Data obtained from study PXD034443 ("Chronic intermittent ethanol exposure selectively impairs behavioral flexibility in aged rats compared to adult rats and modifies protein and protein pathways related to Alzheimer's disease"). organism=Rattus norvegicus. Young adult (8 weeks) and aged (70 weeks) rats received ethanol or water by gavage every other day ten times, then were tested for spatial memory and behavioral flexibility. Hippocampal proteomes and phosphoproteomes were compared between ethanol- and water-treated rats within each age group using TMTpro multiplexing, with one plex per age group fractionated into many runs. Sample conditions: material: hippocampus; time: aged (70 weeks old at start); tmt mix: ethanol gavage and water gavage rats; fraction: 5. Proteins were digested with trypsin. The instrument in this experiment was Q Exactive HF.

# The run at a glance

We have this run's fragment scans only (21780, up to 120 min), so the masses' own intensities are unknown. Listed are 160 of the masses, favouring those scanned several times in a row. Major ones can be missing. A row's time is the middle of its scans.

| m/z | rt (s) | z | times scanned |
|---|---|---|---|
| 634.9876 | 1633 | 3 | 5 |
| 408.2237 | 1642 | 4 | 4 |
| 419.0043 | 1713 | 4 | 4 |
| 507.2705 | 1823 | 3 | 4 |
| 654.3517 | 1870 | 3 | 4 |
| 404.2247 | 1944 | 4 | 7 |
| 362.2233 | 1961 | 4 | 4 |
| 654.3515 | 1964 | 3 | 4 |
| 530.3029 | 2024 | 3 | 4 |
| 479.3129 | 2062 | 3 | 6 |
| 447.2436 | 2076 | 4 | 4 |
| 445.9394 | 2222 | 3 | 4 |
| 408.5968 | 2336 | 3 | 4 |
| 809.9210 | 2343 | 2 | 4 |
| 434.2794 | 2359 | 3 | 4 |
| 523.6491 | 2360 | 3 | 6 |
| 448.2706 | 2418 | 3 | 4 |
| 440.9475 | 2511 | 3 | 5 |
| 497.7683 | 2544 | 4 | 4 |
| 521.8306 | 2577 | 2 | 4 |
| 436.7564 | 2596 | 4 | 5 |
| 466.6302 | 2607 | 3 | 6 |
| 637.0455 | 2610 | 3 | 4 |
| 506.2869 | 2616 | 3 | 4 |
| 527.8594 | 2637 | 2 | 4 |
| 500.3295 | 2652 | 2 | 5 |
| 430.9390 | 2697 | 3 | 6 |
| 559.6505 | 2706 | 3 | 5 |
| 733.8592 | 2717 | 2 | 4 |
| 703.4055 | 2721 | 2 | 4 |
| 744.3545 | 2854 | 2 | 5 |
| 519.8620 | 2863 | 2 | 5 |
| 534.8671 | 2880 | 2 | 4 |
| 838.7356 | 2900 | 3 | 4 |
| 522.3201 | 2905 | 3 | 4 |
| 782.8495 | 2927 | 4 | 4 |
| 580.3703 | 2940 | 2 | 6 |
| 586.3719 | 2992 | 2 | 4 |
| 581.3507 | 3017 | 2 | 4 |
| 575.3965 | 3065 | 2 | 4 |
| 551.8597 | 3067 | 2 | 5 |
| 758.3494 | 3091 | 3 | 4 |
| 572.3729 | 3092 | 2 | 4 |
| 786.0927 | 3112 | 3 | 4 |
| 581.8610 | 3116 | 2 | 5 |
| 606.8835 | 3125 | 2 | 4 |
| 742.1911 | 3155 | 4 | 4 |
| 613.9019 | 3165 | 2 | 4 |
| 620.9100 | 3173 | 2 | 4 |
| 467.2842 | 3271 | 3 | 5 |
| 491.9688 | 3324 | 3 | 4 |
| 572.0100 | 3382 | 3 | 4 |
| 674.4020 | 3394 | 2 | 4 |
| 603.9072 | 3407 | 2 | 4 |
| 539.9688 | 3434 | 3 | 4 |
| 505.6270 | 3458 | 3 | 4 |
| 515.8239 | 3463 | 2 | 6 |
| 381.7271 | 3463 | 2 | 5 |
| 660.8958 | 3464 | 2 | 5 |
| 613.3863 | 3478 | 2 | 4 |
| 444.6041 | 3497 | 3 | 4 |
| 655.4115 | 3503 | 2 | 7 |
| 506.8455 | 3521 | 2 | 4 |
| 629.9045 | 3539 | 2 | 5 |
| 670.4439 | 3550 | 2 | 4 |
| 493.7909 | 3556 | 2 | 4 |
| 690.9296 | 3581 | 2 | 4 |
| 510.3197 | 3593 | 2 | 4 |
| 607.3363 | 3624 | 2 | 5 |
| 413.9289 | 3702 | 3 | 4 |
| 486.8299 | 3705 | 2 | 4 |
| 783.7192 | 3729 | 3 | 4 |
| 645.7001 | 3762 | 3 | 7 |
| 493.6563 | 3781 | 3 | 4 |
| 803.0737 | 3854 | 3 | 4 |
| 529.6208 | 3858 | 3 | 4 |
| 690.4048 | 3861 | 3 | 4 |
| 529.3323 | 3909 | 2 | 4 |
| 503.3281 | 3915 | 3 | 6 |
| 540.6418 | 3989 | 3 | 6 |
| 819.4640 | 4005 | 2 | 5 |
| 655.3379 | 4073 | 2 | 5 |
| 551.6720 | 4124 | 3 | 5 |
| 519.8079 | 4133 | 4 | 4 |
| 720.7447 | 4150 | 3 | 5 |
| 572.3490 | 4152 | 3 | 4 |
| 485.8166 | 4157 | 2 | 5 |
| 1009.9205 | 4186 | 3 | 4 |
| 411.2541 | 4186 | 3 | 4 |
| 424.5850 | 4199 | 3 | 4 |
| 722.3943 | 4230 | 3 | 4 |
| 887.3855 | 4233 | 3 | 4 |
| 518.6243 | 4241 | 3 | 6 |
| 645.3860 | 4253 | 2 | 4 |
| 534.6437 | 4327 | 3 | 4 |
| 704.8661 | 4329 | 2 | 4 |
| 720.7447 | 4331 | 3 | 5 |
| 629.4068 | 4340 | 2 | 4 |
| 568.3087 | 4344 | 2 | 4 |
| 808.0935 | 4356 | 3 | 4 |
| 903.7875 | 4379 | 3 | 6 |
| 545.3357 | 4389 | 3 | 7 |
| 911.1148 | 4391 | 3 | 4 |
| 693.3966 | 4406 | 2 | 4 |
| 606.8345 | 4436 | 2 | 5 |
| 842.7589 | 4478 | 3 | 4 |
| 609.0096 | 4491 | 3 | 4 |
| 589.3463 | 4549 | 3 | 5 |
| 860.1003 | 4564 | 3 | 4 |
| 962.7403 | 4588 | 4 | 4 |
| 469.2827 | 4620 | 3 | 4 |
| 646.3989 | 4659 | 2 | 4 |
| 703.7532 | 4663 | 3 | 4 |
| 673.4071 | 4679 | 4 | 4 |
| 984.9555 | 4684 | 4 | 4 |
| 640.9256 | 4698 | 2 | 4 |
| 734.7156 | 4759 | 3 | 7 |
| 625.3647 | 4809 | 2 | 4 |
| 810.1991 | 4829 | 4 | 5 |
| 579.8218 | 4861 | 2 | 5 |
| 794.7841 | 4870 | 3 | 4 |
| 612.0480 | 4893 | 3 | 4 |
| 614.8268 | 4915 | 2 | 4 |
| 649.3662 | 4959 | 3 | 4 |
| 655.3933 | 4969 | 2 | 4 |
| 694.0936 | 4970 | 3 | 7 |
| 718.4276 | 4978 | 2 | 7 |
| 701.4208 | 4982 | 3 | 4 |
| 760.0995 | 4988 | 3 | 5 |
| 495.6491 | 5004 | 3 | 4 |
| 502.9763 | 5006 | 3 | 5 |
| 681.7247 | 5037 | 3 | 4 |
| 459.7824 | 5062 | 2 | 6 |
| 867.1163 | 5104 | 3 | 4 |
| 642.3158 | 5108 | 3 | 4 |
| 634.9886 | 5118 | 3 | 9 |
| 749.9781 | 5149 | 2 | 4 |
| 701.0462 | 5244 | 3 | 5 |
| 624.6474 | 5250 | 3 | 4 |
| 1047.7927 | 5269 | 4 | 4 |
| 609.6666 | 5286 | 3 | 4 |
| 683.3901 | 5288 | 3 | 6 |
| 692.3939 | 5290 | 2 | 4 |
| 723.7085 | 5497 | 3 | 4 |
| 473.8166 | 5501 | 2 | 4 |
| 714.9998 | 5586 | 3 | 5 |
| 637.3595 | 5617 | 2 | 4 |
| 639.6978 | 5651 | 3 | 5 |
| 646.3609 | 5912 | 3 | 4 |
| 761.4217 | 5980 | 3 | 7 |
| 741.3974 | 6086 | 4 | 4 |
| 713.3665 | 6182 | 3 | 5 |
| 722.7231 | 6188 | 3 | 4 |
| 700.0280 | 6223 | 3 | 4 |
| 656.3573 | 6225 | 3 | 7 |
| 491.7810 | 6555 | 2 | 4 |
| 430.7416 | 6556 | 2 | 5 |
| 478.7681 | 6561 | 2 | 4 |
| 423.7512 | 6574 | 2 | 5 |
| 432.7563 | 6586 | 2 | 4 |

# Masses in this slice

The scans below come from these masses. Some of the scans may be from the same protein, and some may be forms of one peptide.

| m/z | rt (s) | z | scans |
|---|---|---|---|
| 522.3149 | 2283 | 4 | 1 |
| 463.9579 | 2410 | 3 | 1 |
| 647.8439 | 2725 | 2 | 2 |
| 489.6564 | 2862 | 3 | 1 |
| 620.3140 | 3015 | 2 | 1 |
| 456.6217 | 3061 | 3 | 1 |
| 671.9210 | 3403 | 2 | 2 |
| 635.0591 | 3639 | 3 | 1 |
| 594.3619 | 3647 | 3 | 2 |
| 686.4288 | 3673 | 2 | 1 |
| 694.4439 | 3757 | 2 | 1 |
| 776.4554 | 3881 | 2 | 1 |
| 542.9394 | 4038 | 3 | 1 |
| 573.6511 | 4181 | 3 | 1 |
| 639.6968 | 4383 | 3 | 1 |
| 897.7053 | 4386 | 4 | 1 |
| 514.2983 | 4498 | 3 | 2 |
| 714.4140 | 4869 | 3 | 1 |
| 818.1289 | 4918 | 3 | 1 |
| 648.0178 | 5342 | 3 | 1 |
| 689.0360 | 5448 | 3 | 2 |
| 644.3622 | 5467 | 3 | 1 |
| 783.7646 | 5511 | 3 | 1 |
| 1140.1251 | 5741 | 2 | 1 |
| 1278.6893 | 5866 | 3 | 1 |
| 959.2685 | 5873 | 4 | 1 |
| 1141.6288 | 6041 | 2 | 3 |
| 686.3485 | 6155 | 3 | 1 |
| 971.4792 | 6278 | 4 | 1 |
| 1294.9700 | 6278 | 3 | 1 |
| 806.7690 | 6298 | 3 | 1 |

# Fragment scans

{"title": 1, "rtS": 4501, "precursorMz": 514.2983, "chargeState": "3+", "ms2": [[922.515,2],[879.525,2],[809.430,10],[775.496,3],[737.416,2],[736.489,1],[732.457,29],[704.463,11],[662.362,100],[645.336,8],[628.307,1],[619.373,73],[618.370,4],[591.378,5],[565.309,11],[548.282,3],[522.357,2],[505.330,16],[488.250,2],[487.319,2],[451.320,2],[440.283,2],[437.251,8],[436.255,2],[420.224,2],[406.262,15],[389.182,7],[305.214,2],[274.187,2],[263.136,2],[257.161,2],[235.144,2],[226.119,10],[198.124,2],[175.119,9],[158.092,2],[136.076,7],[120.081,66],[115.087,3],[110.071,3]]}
Proposed peptide: [TMTpro]-TVNLFPQYVR (very high)
Fragment matches: immonium F at 120.081; immonium Y at 136.076; y(1)-NH3 at 158.092; y(1) at 175.119; internal PQ-CO at 198.124; internal PQ at 226.119; y(2)-NH3 at 257.161; y(2) at 274.187; tag ion at 305.214; internal PQY at 389.182; b(1) at 406.262; y(3)-NH3 at 420.224; y(3) at 437.251; b(2)-H2O at 487.319; internal PQYV at 488.250; b(2) at 505.330; y(4)-NH3 at 548.282; y(4) at 565.309; a(3) at 591.378; b(3) at 619.373; y(5)-NH3 at 645.336; y(5) at 662.362; a(4) at 704.463; b(4) at 732.457; y(6) at 809.430; b(5) at 879.525; y(7) at 922.515

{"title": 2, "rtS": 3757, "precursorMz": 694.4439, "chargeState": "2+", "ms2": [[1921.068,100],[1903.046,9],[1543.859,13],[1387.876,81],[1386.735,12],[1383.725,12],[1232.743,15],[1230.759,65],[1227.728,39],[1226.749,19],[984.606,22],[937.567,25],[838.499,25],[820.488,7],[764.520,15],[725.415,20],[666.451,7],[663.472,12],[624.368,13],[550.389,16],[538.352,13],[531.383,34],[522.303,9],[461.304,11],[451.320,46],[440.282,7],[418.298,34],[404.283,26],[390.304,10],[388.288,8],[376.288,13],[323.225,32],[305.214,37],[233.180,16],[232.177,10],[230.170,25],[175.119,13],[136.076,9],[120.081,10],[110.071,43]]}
Proposed peptide: [TMTpro]-VGYTLVK[TMTpro] (very high)
Fragment matches: immonium Y at 136.076; tag ion at 305.214; a(1) at 376.288; b(1) at 404.283; y(1) at 451.320; b(2) at 461.304; y(2) at 550.389; b(3) at 624.368; y(3) at 663.472; b(4) at 725.415; y(4) at 764.520; b(5)-H2O at 820.488; b(5) at 838.499; b(6) at 937.567; y(6) at 984.606; precursor at 1387.876

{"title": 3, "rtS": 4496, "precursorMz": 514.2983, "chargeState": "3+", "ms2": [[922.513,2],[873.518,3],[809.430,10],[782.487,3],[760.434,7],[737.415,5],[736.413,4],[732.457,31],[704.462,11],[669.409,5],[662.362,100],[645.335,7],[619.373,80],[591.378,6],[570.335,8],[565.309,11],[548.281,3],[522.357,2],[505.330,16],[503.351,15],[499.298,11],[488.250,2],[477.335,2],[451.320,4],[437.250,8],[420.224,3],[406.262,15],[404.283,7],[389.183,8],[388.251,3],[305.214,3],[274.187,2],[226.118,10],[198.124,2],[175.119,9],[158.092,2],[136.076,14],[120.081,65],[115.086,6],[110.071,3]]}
Same precursor as scan 1 and at about the same time. Shared peaks include scan 1's b(4), y(1), y(2), y(3), y(4), y(5), y(6) and y(7).
Proposed peptide: [TMTpro]-TVNLFPQYVR (very high)
Fragment matches: immonium F at 120.081; immonium Y at 136.076; y(1)-NH3 at 158.092; y(1) at 175.119; internal PQ-CO at 198.124; internal PQ at 226.118; y(2) at 274.187; tag ion at 305.214; internal PQY at 389.183; b(1) at 406.262; y(3)-NH3 at 420.224; y(3) at 437.250; a(2) at 477.335; internal PQYV at 488.250; b(2) at 505.330; y(4)-NH3 at 548.281; y(4) at 565.309; a(3) at 591.378; b(3) at 619.373; y(5)-NH3 at 645.335; y(5) at 662.362; a(4) at 704.462; b(4) at 732.457; y(6) at 809.430; y(7) at 922.513

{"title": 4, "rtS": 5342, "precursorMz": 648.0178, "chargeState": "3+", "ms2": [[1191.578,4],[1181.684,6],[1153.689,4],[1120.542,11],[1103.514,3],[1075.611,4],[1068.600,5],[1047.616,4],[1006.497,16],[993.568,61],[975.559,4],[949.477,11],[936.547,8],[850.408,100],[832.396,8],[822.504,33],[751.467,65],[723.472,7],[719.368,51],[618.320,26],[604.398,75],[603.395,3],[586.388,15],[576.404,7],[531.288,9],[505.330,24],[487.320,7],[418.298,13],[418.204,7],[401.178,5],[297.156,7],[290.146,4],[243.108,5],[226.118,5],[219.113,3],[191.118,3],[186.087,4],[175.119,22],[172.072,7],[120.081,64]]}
Proposed peptide: [TMTpro]-LSVFANGVMTSIQDR (very high)
Fragment matches: immonium F at 120.081; internal NG at 172.072; y(1) at 175.119; internal AN at 186.087; internal FA-CO at 191.118; internal FA at 219.113; internal ANG at 243.108; y(2) at 290.146; y(3)-NH3 at 401.178; y(3) at 418.204; b(1) at 418.298; b(2)-H2O at 487.320; b(2) at 505.330; y(4) at 531.288; a(3) at 576.404; b(3)-H2O at 586.388; b(3) at 604.398; y(5) at 618.320; y(6) at 719.368; a(4) at 723.472; b(4) at 751.467; b(5) at 822.504; y(7)-H2O at 832.396; y(7) at 850.408; b(6) at 936.547; y(8) at 949.477; b(7)-H2O at 975.559; b(7) at 993.568; y(9) at 1006.497; b(8)-NH3 at 1075.611; y(10)-NH3 at 1103.514; y(10) at 1120.542; y(11) at 1191.578

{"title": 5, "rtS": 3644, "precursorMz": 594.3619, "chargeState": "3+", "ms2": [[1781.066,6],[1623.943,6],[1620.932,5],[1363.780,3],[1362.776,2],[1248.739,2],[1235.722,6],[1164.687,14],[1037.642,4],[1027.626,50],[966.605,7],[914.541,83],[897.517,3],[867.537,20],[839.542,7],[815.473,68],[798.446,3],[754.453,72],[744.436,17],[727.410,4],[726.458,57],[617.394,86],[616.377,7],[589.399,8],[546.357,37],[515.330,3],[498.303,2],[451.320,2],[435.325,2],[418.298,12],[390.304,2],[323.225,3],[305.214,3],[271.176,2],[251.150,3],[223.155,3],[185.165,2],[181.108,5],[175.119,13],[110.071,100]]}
Proposed peptide: [TMTpro]-LQAHLVAQTNLLR (very high)
Fragment matches: immonium H at 110.071; y(1) at 175.119; internal HL-CO at 223.155; internal HL at 251.150; y(2)-NH3 at 271.176; tag ion at 305.214; a(1) at 390.304; b(1) at 418.298; y(4)-NH3 at 498.303; y(4) at 515.330; b(2) at 546.357; a(3) at 589.399; y(5) at 616.377; b(3) at 617.394; a(4) at 726.458; y(6)-NH3 at 727.410; y(6) at 744.436; b(4) at 754.453; y(7)-NH3 at 798.446; y(7) at 815.473; a(5) at 839.542; b(5) at 867.537; y(8)-NH3 at 897.517; y(8) at 914.541; b(6) at 966.605; y(9) at 1027.626; b(7) at 1037.642; y(10) at 1164.687; y(11) at 1235.722; b(9)-H2O at 1248.739; b(10)-H2O at 1362.776; y(12) at 1363.780; precursor at 1781.066

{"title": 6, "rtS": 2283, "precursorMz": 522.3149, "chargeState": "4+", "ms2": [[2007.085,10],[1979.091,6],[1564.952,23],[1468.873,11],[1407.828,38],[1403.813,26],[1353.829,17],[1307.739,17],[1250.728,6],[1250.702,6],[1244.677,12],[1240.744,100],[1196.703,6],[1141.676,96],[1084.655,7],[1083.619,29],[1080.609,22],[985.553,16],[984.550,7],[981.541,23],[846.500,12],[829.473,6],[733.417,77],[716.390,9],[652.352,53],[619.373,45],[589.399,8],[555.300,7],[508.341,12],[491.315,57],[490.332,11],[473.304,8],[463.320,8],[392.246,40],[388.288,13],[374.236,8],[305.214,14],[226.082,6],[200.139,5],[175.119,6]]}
Proposed peptide: [TMTpro]-SVQNLVGK[TMTpro]PSHGVR (very high)
Fragment matches: y(1) at 175.119; tag ion at 305.214; b(1) at 392.246; a(2) at 463.320; b(2)-H2O at 473.304; internal GK[TMTpro] at 490.332; b(2) at 491.315; y(5) at 555.300; internal VGK[TMTpro] at 589.399; b(3) at 619.373; y(6) at 652.352; b(4)-NH3 at 716.390; b(4) at 733.417; b(5)-NH3 at 829.473; b(5) at 846.500; y(7) at 1084.655; y(8) at 1141.676; y(9) at 1240.744; y(10) at 1353.829

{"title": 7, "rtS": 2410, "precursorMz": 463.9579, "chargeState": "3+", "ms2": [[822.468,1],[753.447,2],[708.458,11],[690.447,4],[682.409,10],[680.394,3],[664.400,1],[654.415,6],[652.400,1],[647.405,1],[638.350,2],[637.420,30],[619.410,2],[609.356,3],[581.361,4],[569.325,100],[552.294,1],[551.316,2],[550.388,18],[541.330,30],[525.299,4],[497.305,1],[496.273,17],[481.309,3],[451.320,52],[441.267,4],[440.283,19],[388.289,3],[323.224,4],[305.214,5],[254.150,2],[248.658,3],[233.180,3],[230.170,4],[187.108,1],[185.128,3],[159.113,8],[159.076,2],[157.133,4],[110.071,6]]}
Proposed peptide: [TMTpro]-TYLASVK[TMTpro] (very high)
Fragment matches: internal LA-CO at 157.133; internal AS at 159.076; internal SV-CO at 159.113; internal LA at 185.128; internal SV at 187.108; tag ion at 305.214; y(1) at 451.320; a(2) at 541.330; y(2) at 550.388; b(2)-H2O at 551.316; b(2) at 569.325; y(3)-H2O at 619.410; y(3) at 637.420; a(3) at 654.415; b(3)-H2O at 664.400; b(3) at 682.409; y(4)-H2O at 690.447; y(4) at 708.458; b(4) at 753.447; b(5)-H2O at 822.468

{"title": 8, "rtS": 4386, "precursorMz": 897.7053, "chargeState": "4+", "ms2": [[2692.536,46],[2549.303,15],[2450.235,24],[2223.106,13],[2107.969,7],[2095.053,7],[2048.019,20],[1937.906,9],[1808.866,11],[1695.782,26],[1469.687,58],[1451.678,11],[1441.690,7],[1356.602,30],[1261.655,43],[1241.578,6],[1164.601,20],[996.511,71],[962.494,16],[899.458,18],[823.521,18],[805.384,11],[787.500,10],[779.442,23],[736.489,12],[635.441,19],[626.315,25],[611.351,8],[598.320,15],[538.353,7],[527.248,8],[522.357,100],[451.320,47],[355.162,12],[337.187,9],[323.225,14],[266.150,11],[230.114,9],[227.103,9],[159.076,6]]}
Proposed peptide: TGAAGDSLARPEDDLPEIENGQGSAAEISTIAK[TMTpro] (high)
Fragment matches: b(2) at 159.076; internal PE at 227.103; b(3) at 230.114; y(1) at 451.320; y(2) at 522.357; y(3) at 635.441; y(4) at 736.489; y(5) at 823.521; b(13) at 1241.578; b(14) at 1356.602; a(15) at 1441.690; b(15)-H2O at 1451.678; b(15) at 1469.687; b(17) at 1695.782; b(18) at 1808.866; b(19) at 1937.906

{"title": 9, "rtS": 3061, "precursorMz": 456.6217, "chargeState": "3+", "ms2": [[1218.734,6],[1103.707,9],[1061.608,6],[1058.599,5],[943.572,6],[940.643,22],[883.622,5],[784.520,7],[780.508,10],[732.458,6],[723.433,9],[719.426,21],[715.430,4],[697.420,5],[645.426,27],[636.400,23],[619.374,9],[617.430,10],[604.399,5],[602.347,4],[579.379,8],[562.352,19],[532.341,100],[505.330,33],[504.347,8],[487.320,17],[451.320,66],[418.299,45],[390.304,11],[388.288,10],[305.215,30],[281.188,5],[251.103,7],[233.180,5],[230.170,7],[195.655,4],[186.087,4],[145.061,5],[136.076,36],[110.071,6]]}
Proposed peptide: [TMTpro]-LNLSGQK[TMTpro] (low) or [TMTpro]-INLSGQK[TMTpro] (low)
Fragment matches (top candidate): internal SG at 145.061; internal GQ at 186.087; tag ion at 305.215; a(1) at 390.304; b(1) at 418.299; y(1) at 451.320; a(2) at 504.347; b(2) at 532.341; y(2)-NH3 at 562.352; y(2) at 579.379; a(3) at 617.430; y(3)-NH3 at 619.374; y(3) at 636.400; b(3) at 645.426; b(4)-NH3 at 715.430; y(4) at 723.433; b(4) at 732.458

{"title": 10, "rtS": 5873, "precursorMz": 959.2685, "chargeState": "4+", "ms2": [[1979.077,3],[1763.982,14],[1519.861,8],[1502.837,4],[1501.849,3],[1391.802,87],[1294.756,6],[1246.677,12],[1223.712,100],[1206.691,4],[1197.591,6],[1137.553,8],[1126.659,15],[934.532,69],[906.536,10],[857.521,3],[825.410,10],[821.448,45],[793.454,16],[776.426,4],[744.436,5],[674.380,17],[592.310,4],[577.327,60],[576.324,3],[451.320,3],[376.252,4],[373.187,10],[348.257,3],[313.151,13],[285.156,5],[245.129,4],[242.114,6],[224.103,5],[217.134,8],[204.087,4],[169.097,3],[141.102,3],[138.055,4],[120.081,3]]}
Proposed peptide: [TMTpro]-ASNPFLPSGAPATGPSVTNPFQPAPPATLTLNQLR (high)
Fragment matches: immonium F at 120.081; internal AP-CO at 141.102; internal AP at 169.097; internal PF-CO at 217.134; internal PSG-H2O at 224.103; internal PSG at 242.114; internal PF at 245.129; internal TNP at 313.151; a(1) at 348.257; internal PFQ at 373.187; b(1) at 376.252; b(3) at 577.327; b(4) at 674.380; y(6) at 744.436; a(5) at 793.454; b(5) at 821.448; y(7) at 857.521; a(6) at 906.536; b(6) at 934.532; y(10) at 1126.659; y(11)-NH3 at 1206.691; y(11) at 1223.712; b(10) at 1246.677; y(12) at 1294.756; y(13) at 1391.802; y(14)-H2O at 1501.849; y(14)-NH3 at 1502.837; y(14) at 1519.861; y(16) at 1763.982; y(18) at 1979.077

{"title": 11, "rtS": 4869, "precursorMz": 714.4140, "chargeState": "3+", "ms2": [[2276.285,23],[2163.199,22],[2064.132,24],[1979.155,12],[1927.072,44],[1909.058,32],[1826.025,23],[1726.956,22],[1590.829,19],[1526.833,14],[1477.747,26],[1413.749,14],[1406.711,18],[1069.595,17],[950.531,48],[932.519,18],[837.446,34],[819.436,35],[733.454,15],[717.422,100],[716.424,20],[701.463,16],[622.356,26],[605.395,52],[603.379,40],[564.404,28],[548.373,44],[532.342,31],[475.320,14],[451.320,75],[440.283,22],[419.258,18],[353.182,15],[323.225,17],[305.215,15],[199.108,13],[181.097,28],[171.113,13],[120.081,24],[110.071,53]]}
Proposed peptide: [TMTpro]-GLM[Oxidation]QSLPTFIQGPK[TMTpro] (very high)
Fragment matches: immonium F at 120.081; tag ion at 305.215; y(1) at 451.320; b(2) at 475.320; y(2) at 548.373; y(3) at 605.395; b(3) at 622.356; y(4)-NH3 at 716.424; y(4) at 733.454; b(5)-H2O at 819.436; b(5) at 837.446; b(6)-H2O at 932.519; b(6) at 950.531

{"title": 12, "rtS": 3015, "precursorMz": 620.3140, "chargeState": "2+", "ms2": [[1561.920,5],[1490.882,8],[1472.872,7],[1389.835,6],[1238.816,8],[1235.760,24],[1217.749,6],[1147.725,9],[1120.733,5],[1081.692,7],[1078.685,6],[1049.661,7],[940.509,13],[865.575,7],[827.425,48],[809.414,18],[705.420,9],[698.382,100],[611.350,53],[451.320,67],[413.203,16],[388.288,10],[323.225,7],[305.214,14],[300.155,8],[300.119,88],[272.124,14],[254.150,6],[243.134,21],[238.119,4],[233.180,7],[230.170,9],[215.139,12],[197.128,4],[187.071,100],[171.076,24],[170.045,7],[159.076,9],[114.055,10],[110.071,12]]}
Proposed peptide: [Acetyl]-AGELESC[Carbamidomethyl]K[TMTpro] (very high)
Fragment matches: b(1) at 114.055; internal GE-CO at 159.076; b(2) at 171.076; internal GE at 187.071; internal EL-CO at 215.139; internal EL at 243.134; a(3) at 272.124; b(3) at 300.119; internal GEL at 300.155; tag ion at 305.214; b(4) at 413.203; y(1) at 451.320; y(2) at 611.350; y(3) at 698.382; y(4)-H2O at 809.414; y(4) at 827.425; y(5) at 940.509

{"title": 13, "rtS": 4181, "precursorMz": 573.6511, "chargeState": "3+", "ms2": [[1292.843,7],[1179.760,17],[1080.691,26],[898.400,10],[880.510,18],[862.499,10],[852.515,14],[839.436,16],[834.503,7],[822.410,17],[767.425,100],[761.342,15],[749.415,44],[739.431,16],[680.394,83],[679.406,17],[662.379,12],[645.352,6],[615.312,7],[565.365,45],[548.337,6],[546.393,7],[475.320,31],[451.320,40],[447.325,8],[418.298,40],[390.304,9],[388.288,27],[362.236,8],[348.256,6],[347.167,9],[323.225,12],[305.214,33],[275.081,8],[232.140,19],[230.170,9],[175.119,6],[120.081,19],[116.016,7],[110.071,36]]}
Proposed peptide: [TMTpro]-LFDSIC[Carbamidomethyl]NNK[TMTpro] (very high)
Fragment matches: immonium F at 120.081; internal C[Carbamidomethyl]N at 275.081; tag ion at 305.214; a(1) at 390.304; b(1) at 418.298; y(1) at 451.320; y(2)-NH3 at 548.337; b(2) at 565.365; b(3)-H2O at 662.379; y(3) at 679.406; b(3) at 680.394; a(4) at 739.431; b(4)-H2O at 749.415; b(4) at 767.425; y(4)-NH3 at 822.410; y(4) at 839.436; a(5) at 852.515; b(5)-H2O at 862.499; b(5) at 880.510

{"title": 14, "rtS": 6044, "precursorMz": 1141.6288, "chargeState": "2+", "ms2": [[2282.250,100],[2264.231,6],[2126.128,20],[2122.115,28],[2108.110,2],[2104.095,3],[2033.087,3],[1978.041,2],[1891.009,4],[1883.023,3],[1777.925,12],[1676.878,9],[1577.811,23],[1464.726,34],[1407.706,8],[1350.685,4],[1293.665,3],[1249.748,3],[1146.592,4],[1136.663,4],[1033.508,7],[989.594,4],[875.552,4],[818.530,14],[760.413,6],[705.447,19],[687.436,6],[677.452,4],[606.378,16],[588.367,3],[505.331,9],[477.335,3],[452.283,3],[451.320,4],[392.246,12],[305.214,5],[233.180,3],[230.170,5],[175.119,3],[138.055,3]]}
Proposed peptide: [TMTpro]-SITVIGGGFLGSELAC[Carbamidomethyl]ALGR (very high)
Fragment matches: y(1) at 175.119; tag ion at 305.214; b(1) at 392.246; a(2) at 477.335; b(2) at 505.331; b(3)-H2O at 588.367; b(3) at 606.378; a(4) at 677.452; b(4)-H2O at 687.436; b(4) at 705.447; y(7) at 760.413; b(5) at 818.530; b(6) at 875.552; b(8) at 989.594; y(10) at 1033.508; b(9) at 1136.663; y(11) at 1146.592; b(10) at 1249.748; y(12) at 1293.665; y(13) at 1350.685; y(14) at 1407.706; y(15) at 1464.726; y(16) at 1577.811; y(17) at 1676.878; y(18) at 1777.925; y(19) at 1891.009; precursor at 2282.250

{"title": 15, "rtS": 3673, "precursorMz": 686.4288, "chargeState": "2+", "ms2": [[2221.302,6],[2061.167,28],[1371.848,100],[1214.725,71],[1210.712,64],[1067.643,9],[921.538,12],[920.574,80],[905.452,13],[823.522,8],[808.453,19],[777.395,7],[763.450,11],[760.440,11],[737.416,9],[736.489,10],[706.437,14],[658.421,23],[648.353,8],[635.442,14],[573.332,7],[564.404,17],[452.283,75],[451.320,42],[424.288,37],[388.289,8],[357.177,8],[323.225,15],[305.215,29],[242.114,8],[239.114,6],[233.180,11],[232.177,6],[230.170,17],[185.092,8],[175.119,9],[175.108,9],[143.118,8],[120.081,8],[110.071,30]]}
Proposed peptide: [TMTpro]-FPSTAIK[TMTpro] (very high)
Fragment matches: immonium F at 120.081; tag ion at 305.215; internal PSTA at 357.177; a(1) at 424.288; y(1) at 451.320; b(1) at 452.283; y(2) at 564.404; y(3) at 635.442; y(4) at 736.489; b(4) at 737.416; b(5) at 808.453; y(5) at 823.522; y(6) at 920.574; b(6) at 921.538; precursor at 1371.848

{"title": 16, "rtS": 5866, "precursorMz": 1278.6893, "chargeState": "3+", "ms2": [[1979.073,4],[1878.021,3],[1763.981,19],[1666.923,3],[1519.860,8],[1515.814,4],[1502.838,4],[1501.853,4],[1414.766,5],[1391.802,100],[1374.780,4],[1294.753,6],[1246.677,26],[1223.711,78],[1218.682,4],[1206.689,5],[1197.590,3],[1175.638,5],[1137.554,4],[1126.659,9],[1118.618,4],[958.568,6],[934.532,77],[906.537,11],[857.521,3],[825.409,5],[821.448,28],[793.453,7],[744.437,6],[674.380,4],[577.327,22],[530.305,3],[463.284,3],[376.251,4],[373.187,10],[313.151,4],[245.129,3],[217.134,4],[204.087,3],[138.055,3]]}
Same neutral mass as scan 10, at another charge and at about the same time. Shared peaks include that scan's y(7), y(10), y(11), y(12), y(13), y(14), y(16) and y(18).
Proposed peptide: [TMTpro]-ASNPFLPSGAPATGPSVTNPFQPAPPATLTLNQLR (very high)
Fragment matches: internal PF-CO at 217.134; internal PF at 245.129; internal TNP at 313.151; internal PFQ at 373.187; b(1) at 376.251; b(2) at 463.284; y(4) at 530.305; b(3) at 577.327; b(4) at 674.380; y(6) at 744.437; a(5) at 793.453; b(5) at 821.448; y(7) at 857.521; a(6) at 906.537; b(6) at 934.532; y(8) at 958.568; b(8) at 1118.618; y(10) at 1126.659; b(9) at 1175.638; y(11)-NH3 at 1206.689; a(10) at 1218.682; y(11) at 1223.711; b(10) at 1246.677; y(12) at 1294.753; y(13)-NH3 at 1374.780; y(13) at 1391.802; b(12) at 1414.766; y(14)-H2O at 1501.853; y(14)-NH3 at 1502.838; b(13) at 1515.814; y(14) at 1519.860; y(15) at 1666.923; y(16) at 1763.981; y(17) at 1878.021; y(18) at 1979.073

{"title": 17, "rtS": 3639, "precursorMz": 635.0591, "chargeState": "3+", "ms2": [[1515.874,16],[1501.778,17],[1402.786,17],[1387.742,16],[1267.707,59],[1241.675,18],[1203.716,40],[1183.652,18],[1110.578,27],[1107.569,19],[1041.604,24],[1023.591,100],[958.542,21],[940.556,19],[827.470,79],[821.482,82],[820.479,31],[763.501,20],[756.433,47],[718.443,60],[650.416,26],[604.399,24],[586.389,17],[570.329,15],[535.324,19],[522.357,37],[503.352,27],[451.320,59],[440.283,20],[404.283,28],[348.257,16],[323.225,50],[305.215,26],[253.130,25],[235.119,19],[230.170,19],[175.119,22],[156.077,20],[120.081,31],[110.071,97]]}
Proposed peptide: [TMTpro]-HSLNAITVLQAK[TMTpro] (very high)
Fragment matches: immonium H at 110.071; tag ion at 305.215; y(1) at 451.320; y(2) at 522.357; y(3) at 650.416; b(4) at 756.433; y(4) at 763.501; b(5) at 827.470; b(6) at 940.556; b(7)-H2O at 1023.591; b(7) at 1041.604

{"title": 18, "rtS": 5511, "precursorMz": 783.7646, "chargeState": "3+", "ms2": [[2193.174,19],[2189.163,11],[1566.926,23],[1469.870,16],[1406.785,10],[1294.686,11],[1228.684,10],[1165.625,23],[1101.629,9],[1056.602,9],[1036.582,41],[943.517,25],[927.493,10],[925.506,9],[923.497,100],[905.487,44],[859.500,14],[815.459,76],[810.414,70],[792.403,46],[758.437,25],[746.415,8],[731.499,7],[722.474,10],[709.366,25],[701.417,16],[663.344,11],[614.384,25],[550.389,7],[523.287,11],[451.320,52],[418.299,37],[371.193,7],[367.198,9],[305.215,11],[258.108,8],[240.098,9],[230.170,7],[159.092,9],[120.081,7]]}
Proposed peptide: [TMTpro]-M[Oxidation]AWTLIEQLQGGSYK[TMTpro] (very high)
Fragment matches: immonium W at 159.092; internal EQ-H2O at 240.098; internal EQ at 258.108; tag ion at 305.215; internal IEQ at 371.193; y(1) at 451.320; b(2) at 523.287; y(2) at 614.384; y(3) at 701.417; b(3) at 709.366; b(4)-CH4SO at 746.415; y(4) at 758.437; b(4)-H2O at 792.403; b(4) at 810.414; y(5) at 815.459; b(5)-CH4SO at 859.500; b(5)-H2O at 905.487; b(5) at 923.497; y(6)-H2O at 925.506; y(6) at 943.517; b(6) at 1036.582; y(7) at 1056.602; b(7)-CH4SO at 1101.629; b(7) at 1165.625

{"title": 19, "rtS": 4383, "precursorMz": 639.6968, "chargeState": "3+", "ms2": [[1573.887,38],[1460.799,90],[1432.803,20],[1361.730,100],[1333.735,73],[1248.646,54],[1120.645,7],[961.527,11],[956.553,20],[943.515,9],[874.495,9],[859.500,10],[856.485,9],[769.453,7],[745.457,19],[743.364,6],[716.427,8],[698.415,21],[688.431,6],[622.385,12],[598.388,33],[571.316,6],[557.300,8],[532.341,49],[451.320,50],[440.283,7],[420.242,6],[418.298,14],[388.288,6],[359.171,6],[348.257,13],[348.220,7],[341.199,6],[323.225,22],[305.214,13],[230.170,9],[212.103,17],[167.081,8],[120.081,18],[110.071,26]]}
Proposed peptide: [TMTpro]-LNPSASSPNFFK[TMTpro] (very high)
Fragment matches: immonium F at 120.081; tag ion at 305.214; internal PNF at 359.171; b(1) at 418.298; y(1) at 451.320; b(2) at 532.341; y(7)-NH3 2+ at 557.300; y(2) at 598.388; a(4) at 688.431; b(4)-H2O at 698.415; b(4) at 716.427; y(3) at 745.457; b(5)-H2O at 769.453; b(6)-H2O at 856.485; y(4) at 859.500; b(6) at 874.495; b(7)-H2O at 943.515; y(5) at 956.553; b(7) at 961.527

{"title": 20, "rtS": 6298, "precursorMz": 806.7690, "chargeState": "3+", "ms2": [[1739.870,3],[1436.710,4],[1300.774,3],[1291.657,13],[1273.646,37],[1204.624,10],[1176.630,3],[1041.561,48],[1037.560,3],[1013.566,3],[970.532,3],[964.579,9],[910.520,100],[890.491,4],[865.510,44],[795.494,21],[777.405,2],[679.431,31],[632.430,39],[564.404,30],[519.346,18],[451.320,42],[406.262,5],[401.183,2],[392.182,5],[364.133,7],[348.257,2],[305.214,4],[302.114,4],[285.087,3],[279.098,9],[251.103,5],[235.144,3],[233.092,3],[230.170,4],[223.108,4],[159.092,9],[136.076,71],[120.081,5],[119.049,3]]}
Proposed peptide: [TMTpro]-TILYDMYSYVWDIK[TMTpro] (very high)
Fragment matches: immonium Y at 136.076; immonium W at 159.092; internal YS-CO at 223.108; internal YS-H2O at 233.092; internal YS at 251.103; internal YD at 279.098; internal WD at 302.114; tag ion at 305.214; internal LYD at 392.182; internal VWD at 401.183; b(1) at 406.262; y(1) at 451.320; b(2) at 519.346; y(2) at 564.404; b(3) at 632.430; y(3) at 679.431; b(4) at 795.494; y(4) at 865.510; b(5) at 910.520; y(5) at 964.579; a(6) at 1013.566; b(6) at 1041.561; a(7) at 1176.630; b(7) at 1204.624; b(8)-H2O at 1273.646; b(8) at 1291.657; b(9)-H2O at 1436.710; b(11) at 1739.870

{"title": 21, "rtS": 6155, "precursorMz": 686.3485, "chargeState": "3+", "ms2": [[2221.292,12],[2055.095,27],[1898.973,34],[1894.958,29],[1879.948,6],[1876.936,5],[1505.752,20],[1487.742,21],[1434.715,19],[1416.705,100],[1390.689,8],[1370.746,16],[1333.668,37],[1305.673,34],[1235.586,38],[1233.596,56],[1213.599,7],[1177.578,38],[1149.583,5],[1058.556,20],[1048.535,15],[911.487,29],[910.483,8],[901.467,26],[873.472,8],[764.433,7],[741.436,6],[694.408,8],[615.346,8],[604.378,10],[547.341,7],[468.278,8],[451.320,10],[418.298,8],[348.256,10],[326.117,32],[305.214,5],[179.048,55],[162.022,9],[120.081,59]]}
Proposed peptide: [TMTpro]-WIHC[Carbamidomethyl]FEGVTAIIFC[Carbamidomethyl] (high)
Fragment matches: immonium F at 120.081; y(1) at 179.048; tag ion at 305.214; y(2) at 326.117; b(2) at 604.378; b(3) at 741.436; a(4) at 873.472; b(4) at 901.467; b(5) at 1048.535; a(6) at 1149.583; b(6) at 1177.578; a(8) at 1305.673; b(8) at 1333.668; b(9)-H2O at 1416.705; b(9) at 1434.715; b(10)-H2O at 1487.742; b(10) at 1505.752

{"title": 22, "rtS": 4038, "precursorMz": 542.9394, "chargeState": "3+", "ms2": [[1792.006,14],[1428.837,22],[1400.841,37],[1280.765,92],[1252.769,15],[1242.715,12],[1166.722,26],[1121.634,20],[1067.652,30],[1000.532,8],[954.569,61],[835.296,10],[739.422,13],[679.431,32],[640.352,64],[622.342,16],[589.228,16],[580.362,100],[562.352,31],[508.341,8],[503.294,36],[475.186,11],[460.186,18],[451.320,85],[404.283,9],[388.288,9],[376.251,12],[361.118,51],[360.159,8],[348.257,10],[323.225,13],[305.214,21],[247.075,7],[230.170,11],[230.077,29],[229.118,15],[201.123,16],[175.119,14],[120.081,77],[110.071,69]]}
Proposed peptide: NDMVEMDIVEK[TMTpro] (very high)
Fragment matches: b(2) at 230.077; tag ion at 305.214; internal MVE at 360.159; b(3) at 361.118; y(1) at 451.320; b(4) at 460.186; internal DMVE at 475.186; y(2)-H2O at 562.352; y(2) at 580.362; b(5) at 589.228; y(3) at 679.431; b(7) at 835.296

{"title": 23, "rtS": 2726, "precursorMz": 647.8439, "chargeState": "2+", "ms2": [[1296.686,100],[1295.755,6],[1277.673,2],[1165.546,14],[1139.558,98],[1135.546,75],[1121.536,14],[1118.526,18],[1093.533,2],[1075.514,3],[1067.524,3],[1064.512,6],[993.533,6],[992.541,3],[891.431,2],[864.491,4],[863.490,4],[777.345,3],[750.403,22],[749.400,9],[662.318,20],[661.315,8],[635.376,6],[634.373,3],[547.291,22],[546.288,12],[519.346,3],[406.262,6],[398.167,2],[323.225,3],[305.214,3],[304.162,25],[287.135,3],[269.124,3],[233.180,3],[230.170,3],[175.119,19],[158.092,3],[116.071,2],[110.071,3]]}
Proposed peptide: [TMTpro]-TIDDLEER (low) or [TMTpro]-TLDDLEER (low)
Fragment matches (top candidate): y(1)-NH3 at 158.092; y(1) at 175.119; y(2)-NH3 at 287.135; y(2) at 304.162; tag ion at 305.214; b(1) at 406.262; b(2) at 519.346; y(4) at 546.288; b(3) at 634.373; y(5) at 661.315; b(4) at 749.400

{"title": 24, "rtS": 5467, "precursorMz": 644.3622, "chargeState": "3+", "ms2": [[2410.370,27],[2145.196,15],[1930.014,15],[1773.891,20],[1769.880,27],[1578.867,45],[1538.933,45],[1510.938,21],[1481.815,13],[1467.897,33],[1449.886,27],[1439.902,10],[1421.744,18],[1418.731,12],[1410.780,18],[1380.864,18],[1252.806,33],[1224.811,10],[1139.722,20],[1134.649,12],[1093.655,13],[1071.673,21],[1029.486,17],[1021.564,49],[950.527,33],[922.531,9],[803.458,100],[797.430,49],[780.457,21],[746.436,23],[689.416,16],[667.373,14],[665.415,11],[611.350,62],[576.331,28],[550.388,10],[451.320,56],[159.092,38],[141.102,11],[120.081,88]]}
Proposed peptide: [TMTpro]-VGDIGGFAIWC[Carbamidomethyl]K[TMTpro] (very high)
Fragment matches: immonium F at 120.081; immonium W at 159.092; y(1) at 451.320; b(3) at 576.331; y(2) at 611.350; b(4) at 689.416; b(5) at 746.436; y(3) at 797.430; b(6) at 803.458; a(7) at 922.531; b(7) at 950.527; b(8) at 1021.564; b(9) at 1134.649

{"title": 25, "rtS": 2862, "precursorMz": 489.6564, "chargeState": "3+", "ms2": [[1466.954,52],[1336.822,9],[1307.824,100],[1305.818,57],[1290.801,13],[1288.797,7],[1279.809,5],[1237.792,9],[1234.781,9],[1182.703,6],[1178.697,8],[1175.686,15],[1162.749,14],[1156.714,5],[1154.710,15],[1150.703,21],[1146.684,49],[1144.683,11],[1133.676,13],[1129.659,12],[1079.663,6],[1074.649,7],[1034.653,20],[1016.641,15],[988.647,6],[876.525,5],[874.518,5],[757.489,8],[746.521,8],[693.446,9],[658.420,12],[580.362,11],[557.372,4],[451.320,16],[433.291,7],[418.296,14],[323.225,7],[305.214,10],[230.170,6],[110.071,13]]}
Proposed peptide: [TMTpro]-RLTVLEK[TMTpro] (high)
Fragment matches: tag ion at 305.214; y(1) at 451.320; b(2)-NH3 at 557.372; y(2) at 580.362; b(3)-NH3 at 658.420; y(3) at 693.446; b(4)-NH3 at 757.489; y(5)-NH3 at 876.525; y(6)-H2O at 988.647; b(6) at 1016.641; precursor at 1466.954

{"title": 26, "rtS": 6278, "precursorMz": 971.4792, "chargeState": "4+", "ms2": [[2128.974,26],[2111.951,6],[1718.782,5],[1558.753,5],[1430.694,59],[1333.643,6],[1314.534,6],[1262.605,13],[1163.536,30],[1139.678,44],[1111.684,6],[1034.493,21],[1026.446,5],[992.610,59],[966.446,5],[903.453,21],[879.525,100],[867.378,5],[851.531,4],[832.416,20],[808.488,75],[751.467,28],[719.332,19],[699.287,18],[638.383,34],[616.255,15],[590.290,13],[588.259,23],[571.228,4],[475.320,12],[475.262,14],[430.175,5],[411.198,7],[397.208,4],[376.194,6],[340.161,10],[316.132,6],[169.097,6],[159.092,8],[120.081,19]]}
Proposed peptide: [TMTpro]-AVYIGALFPMSGGWPGGQAC[Carbamidomethyl]QPAVEMALEDVNSR (very high)
Fragment matches: immonium F at 120.081; immonium W at 159.092; internal PA at 169.097; internal PMS at 316.132; internal PGGQ at 340.161; y(3) at 376.194; internal PAVE at 397.208; internal PGGQA at 411.198; internal PMSGG at 430.175; y(4) at 475.262; b(2) at 475.320; internal PGGQAC[Carbamidomethyl] at 571.228; y(5) at 590.290; internal PMSGGW at 616.255; b(3) at 638.383; y(6) at 719.332; b(4) at 751.467; b(5) at 808.488; y(7) at 832.416; a(6) at 851.531; b(6) at 879.525; y(8) at 903.453; b(7) at 992.610; y(9) at 1034.493; a(8) at 1111.684; b(8) at 1139.678; y(10) at 1163.536; y(11) at 1262.605; y(12) at 1333.643; y(13) at 1430.694; y(14) at 1558.753; y(15) at 1718.782; y(20)-NH3 at 2111.951; y(20) at 2128.974

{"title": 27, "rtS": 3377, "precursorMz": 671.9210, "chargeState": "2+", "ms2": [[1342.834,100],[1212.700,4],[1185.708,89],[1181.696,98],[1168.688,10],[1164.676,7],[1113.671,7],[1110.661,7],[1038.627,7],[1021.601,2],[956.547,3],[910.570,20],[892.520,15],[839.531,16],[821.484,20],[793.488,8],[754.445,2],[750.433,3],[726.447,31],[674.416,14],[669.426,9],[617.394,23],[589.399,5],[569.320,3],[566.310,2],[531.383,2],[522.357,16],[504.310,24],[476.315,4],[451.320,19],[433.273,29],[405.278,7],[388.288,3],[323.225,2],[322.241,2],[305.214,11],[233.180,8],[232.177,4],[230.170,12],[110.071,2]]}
Proposed peptide: [TMTpro]-QALGFAK[TMTpro] (very high)
Fragment matches: tag ion at 305.214; a(1) at 405.278; b(1) at 433.273; y(1) at 451.320; a(2) at 476.315; b(2) at 504.310; y(2) at 522.357; a(3) at 589.399; b(3) at 617.394; y(3) at 669.426; b(4) at 674.416; y(4) at 726.447; a(5) at 793.488; b(5) at 821.484; y(5) at 839.531; b(6) at 892.520; y(6) at 910.570; precursor at 1342.834

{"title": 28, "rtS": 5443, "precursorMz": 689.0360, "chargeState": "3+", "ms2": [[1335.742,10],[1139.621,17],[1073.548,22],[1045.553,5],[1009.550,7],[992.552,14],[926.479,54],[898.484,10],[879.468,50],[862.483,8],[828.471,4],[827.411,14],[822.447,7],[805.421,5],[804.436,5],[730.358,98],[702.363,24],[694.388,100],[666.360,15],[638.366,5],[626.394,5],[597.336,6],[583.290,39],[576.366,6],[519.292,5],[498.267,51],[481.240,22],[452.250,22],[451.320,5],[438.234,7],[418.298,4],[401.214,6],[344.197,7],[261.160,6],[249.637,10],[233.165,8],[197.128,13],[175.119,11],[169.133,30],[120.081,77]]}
Proposed peptide: [TMTpro]-M[Oxidation]MFPVFLGQPVPPER (high)
Fragment matches: immonium F at 120.081; internal PV-CO at 169.133; y(1) at 175.119; internal PV at 197.128; internal FL-CO at 233.165; y(4) 2+ at 249.637; internal FL at 261.160; internal FPV at 344.197; y(3) at 401.214; b(1) at 452.250; y(4)-NH3 at 481.240; y(4) at 498.267; b(2)-CH4SO at 519.292; b(2) at 583.290; y(5) at 597.336; b(3)-CH4SO at 666.360; y(6) at 694.388; a(3) at 702.363; b(3) at 730.358; y(7)-H2O at 804.436; y(7)-NH3 at 805.421; y(7) at 822.447; b(4) at 827.411; b(5)-CH4SO at 862.483; y(8) at 879.468; a(5) at 898.484; b(5) at 926.479; y(9) at 992.552; b(6)-CH4SO at 1009.550; a(6) at 1045.553; b(6) at 1073.548; y(10) at 1139.621; y(12) at 1335.742

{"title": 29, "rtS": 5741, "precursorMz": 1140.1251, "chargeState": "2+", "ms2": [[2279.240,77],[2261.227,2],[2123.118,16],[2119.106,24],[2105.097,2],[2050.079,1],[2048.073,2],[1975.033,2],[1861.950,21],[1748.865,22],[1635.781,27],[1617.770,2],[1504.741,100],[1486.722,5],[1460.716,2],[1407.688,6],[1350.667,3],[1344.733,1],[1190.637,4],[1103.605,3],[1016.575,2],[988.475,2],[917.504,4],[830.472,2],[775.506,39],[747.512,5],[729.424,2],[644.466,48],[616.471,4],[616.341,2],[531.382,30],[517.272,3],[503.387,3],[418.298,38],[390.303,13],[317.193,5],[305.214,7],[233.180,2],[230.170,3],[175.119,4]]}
Proposed peptide: [TMTpro]-IILMPGC[Carbamidomethyl]SSVSTLVAEAAR (very high)
Fragment matches: y(1) at 175.119; tag ion at 305.214; y(3) at 317.193; a(1) at 390.303; b(1) at 418.298; a(2) at 503.387; y(5) at 517.272; b(2) at 531.382; y(6) at 616.341; a(3) at 616.471; b(3) at 644.466; y(7) at 729.424; a(4) at 747.512; b(4) at 775.506; y(8) at 830.472; y(9) at 917.504; y(10) at 1016.575; y(11) at 1103.605; y(12) at 1190.637; b(10)-H2O at 1344.733; y(13) at 1350.667; y(14) at 1407.688; y(15)-H2O at 1486.722; y(15) at 1504.741; y(16)-H2O at 1617.770; y(16) at 1635.781; y(17) at 1748.865; y(18) at 1861.950; precursor at 2279.240

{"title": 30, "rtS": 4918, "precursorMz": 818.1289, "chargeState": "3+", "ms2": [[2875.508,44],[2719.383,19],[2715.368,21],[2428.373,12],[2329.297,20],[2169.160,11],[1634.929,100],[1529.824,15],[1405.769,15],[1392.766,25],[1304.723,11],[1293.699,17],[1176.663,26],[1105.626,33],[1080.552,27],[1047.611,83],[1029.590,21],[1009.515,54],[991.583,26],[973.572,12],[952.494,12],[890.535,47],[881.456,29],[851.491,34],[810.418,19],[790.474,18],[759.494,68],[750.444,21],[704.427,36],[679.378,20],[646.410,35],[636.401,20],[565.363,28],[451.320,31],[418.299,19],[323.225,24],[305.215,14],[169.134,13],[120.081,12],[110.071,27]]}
Proposed peptide: [TMTpro]-IVELMTGGAQTPVTNANK[TMTpro] (very high)
Fragment matches: tag ion at 305.215; b(1) at 418.299; y(1) at 451.320; y(2) at 565.363; y(3) at 636.401; b(3) at 646.410; y(4) at 750.444; b(4) at 759.494; y(5) at 851.491; b(5) at 890.535; b(6)-H2O at 973.572; b(6) at 991.583; y(7) at 1047.611; b(8) at 1105.626; b(9) at 1176.663; b(10) at 1304.723; b(11) at 1405.769

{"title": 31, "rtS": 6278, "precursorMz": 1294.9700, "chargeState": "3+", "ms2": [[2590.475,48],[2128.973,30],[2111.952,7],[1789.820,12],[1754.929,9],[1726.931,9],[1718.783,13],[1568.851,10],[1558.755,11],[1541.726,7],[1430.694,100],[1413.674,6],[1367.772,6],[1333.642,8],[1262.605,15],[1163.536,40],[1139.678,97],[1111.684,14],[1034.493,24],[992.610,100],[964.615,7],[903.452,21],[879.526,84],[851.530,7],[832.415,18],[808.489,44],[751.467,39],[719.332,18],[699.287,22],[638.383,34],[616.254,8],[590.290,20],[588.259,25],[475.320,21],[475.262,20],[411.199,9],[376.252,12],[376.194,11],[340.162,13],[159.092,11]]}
The same neutral mass as scan 26, at another charge and at about the same time. Shared peaks include that scan's y(9), y(10), y(11), y(12), y(13), y(14), y(15) and y(20).
Proposed peptide: [TMTpro]-AVYIGALFPMSGGWPGGQAC[Carbamidomethyl]QPAVEMALEDVNSR (very high)
Fragment matches: immonium W at 159.092; internal PGGQ at 340.162; y(3) at 376.194; b(1) at 376.252; internal PGGQA at 411.199; y(4) at 475.262; b(2) at 475.320; y(5) at 590.290; internal PMSGGW at 616.254; b(3) at 638.383; y(6) at 719.332; b(4) at 751.467; b(5) at 808.489; y(7) at 832.415; a(6) at 851.530; b(6) at 879.526; y(8) at 903.452; a(7) at 964.615; b(7) at 992.610; y(9) at 1034.493; a(8) at 1111.684; b(8) at 1139.678; y(10) at 1163.536; y(11) at 1262.605; y(12) at 1333.642; b(10) at 1367.772; y(13)-NH3 at 1413.674; y(13) at 1430.694; y(14)-NH3 at 1541.726; y(14) at 1558.755; b(13) at 1568.851; y(15) at 1718.783; a(14) at 1726.931; b(14) at 1754.929; y(16) at 1789.820; y(20)-NH3 at 2111.952; y(20) at 2128.973

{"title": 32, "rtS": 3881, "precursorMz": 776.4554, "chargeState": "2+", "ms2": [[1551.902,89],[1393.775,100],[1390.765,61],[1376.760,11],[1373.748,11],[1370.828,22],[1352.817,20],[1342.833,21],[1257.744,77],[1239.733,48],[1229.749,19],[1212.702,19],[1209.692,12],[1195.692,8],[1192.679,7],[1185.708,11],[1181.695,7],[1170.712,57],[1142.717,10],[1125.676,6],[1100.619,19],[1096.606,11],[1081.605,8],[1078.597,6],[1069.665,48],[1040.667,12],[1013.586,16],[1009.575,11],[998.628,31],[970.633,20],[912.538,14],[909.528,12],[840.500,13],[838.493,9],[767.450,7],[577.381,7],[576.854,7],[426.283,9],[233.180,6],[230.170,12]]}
Proposed peptide: [TMTpro]-K[TMTpro]NFATSLY (high)
Fragment matches: b(5)-H2O 2+ at 576.854; precursor-H2O 2+ at 767.450; a(3) at 970.633; b(3) at 998.628; b(4) at 1069.665; a(5) at 1142.717; b(5) at 1170.712; a(6) at 1229.749; b(6)-H2O at 1239.733; b(6) at 1257.744; a(7) at 1342.833; b(7)-H2O at 1352.817; b(7) at 1370.828; precursor at 1551.902

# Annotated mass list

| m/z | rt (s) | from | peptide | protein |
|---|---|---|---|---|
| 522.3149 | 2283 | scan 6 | [TMTpro]-SVQNLVGK[TMTpro]PSHGVR | Lrrc7 |
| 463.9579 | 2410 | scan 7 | [TMTpro]-TYLASVK[TMTpro] | Bin1 |
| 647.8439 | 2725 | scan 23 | [TMTpro]-TIDDLEER (I or L uncertain) | Gabbr1 (or a close relative) |
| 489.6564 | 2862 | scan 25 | [TMTpro]-RLTVLEK[TMTpro] | Acsbg1 |
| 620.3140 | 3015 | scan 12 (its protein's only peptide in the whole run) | [Acetyl]-AGELESC[Carbamidomethyl]K[TMTpro] | Commd1 (rests on one peptide) |
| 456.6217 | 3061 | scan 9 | [TMTpro]-LNLSGQK[TMTpro] (I or L uncertain) | Arfgap3 |
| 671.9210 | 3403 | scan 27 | [TMTpro]-QALGFAK[TMTpro] | Acsbg1 |
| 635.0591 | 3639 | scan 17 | [TMTpro]-HSLNAITVLQAK[TMTpro] | Elfn2 |
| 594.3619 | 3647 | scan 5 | [TMTpro]-LQAHLVAQTNLLR | Bin1 |
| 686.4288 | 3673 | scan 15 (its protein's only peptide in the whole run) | [TMTpro]-FPSTAIK[TMTpro] | Foxk1 (rests on one peptide) |
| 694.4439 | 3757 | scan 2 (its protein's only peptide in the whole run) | [TMTpro]-VGYTLVK[TMTpro] | Col4a6 (rests on one peptide) |
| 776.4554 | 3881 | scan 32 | [TMTpro]-K[TMTpro]NFATSLY | Anxa5 |
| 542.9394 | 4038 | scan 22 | NDMVEMDIVEK[TMTpro] | Kifap3 |
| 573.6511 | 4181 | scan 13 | [TMTpro]-LFDSIC[Carbamidomethyl]NNK[TMTpro] | Gnai1 (or a close relative) |
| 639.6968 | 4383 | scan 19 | [TMTpro]-LNPSASSPNFFK[TMTpro] | Tbc1d1 |
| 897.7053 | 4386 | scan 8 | TGAAGDSLARPEDDLPEIENGQGSAAEISTIAK[TMTpro] | Elfn2 |
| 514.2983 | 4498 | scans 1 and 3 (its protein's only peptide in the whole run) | [TMTpro]-TVNLFPQYVR | Scrn3 (rests on one peptide) |
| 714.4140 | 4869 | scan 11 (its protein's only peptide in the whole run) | [TMTpro]-GLM[Oxidation]QSLPTFIQGPK[TMTpro] | C1ql3 (rests on one peptide) |
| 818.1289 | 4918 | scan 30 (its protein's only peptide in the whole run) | [TMTpro]-IVELMTGGAQTPVTNANK[TMTpro] | Arel1 (rests on one peptide) |
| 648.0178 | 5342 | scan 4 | [TMTpro]-LSVFANGVMTSIQDR | Arfgap3 |
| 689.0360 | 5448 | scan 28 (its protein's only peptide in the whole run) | [TMTpro]-M[Oxidation]MFPVFLGQPVPPER | Gstt3 (rests on one peptide) |
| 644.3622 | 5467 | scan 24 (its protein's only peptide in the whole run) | [TMTpro]-VGDIGGFAIWC[Carbamidomethyl]K[TMTpro] | Mvb12a (rests on one peptide) |
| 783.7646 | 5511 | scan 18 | [TMTpro]-M[Oxidation]AWTLIEQLQGGSYK[TMTpro] | Gabbr1 |
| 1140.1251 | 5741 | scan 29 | [TMTpro]-IILMPGC[Carbamidomethyl]SSVSTLVAEAAR | Gabbr1 |
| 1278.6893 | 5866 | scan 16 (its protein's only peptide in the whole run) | [TMTpro]-ASNPFLPSGAPATGPSVTNPFQPAPPATLTLNQLR | Epn1 (rests on one peptide) |
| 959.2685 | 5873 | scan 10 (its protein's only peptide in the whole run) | [TMTpro]-ASNPFLPSGAPATGPSVTNPFQPAPPATLTLNQLR | Epn1 (rests on one peptide) |
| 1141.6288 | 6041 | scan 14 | [TMTpro]-SITVIGGGFLGSELAC[Carbamidomethyl]ALGR | Aifm1 |
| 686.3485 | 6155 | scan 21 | [TMTpro]-WIHC[Carbamidomethyl]FEGVTAIIFC[Carbamidomethyl] | Gnai1 (or a close relative) |
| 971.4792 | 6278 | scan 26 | [TMTpro]-AVYIGALFPMSGGWPGGQAC[Carbamidomethyl]QPAVEMALEDVNSR | Gabbr1 |
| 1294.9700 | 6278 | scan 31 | [TMTpro]-AVYIGALFPMSGGWPGGQAC[Carbamidomethyl]QPAVEMALEDVNSR | Gabbr1 |
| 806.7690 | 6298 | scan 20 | [TMTpro]-TILYDMYSYVWDIK[TMTpro] | Oga |

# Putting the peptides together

- Scans 4 and 9: 2 peptides of ADP-ribosylation factor GTPase-activating protein 3 (Arfgap3, Q4KLN7). These scans cover residues 293-299 and 508-522 of its 525 residues.
- Scans 5 and 7: 2 peptides of Myc box-dependent-interacting protein 1 (Bin1, O08839). These scans cover residues 67-73 and 190-202 of its 588 residues.
- Scans 8 and 17: 2 peptides of RCG59981 (Elfn2, A6HSL8). These scans cover residues 233-244 and 507-539 of its 881 residues.
- Scans 13 and 21: 2 peptides of Guanine nucleotide-binding protein G(i) subunit alpha-1 (Gnai1, P10824). These scans cover residues 211-224 and 249-257 of its 354 residues. Each could also come from a close relative.
- Scans 18, 23, 26, 29 and 31: 4 peptides of Gamma-aminobutyric acid type B receptor subunit 1 (Gabbr1, Q9Z0U4). These scans cover residues 168-201, 239-257, 321-328 and 533-547 of its 960 residues. 1 of the peptides could also come from a close relative.
- Scans 25 and 27: 2 peptides of Long-chain-fatty-acid--CoA ligase ACSBG1 (Acsbg1, Q924N5). These scans cover residues 435-441 and 701-707 of its 721 residues.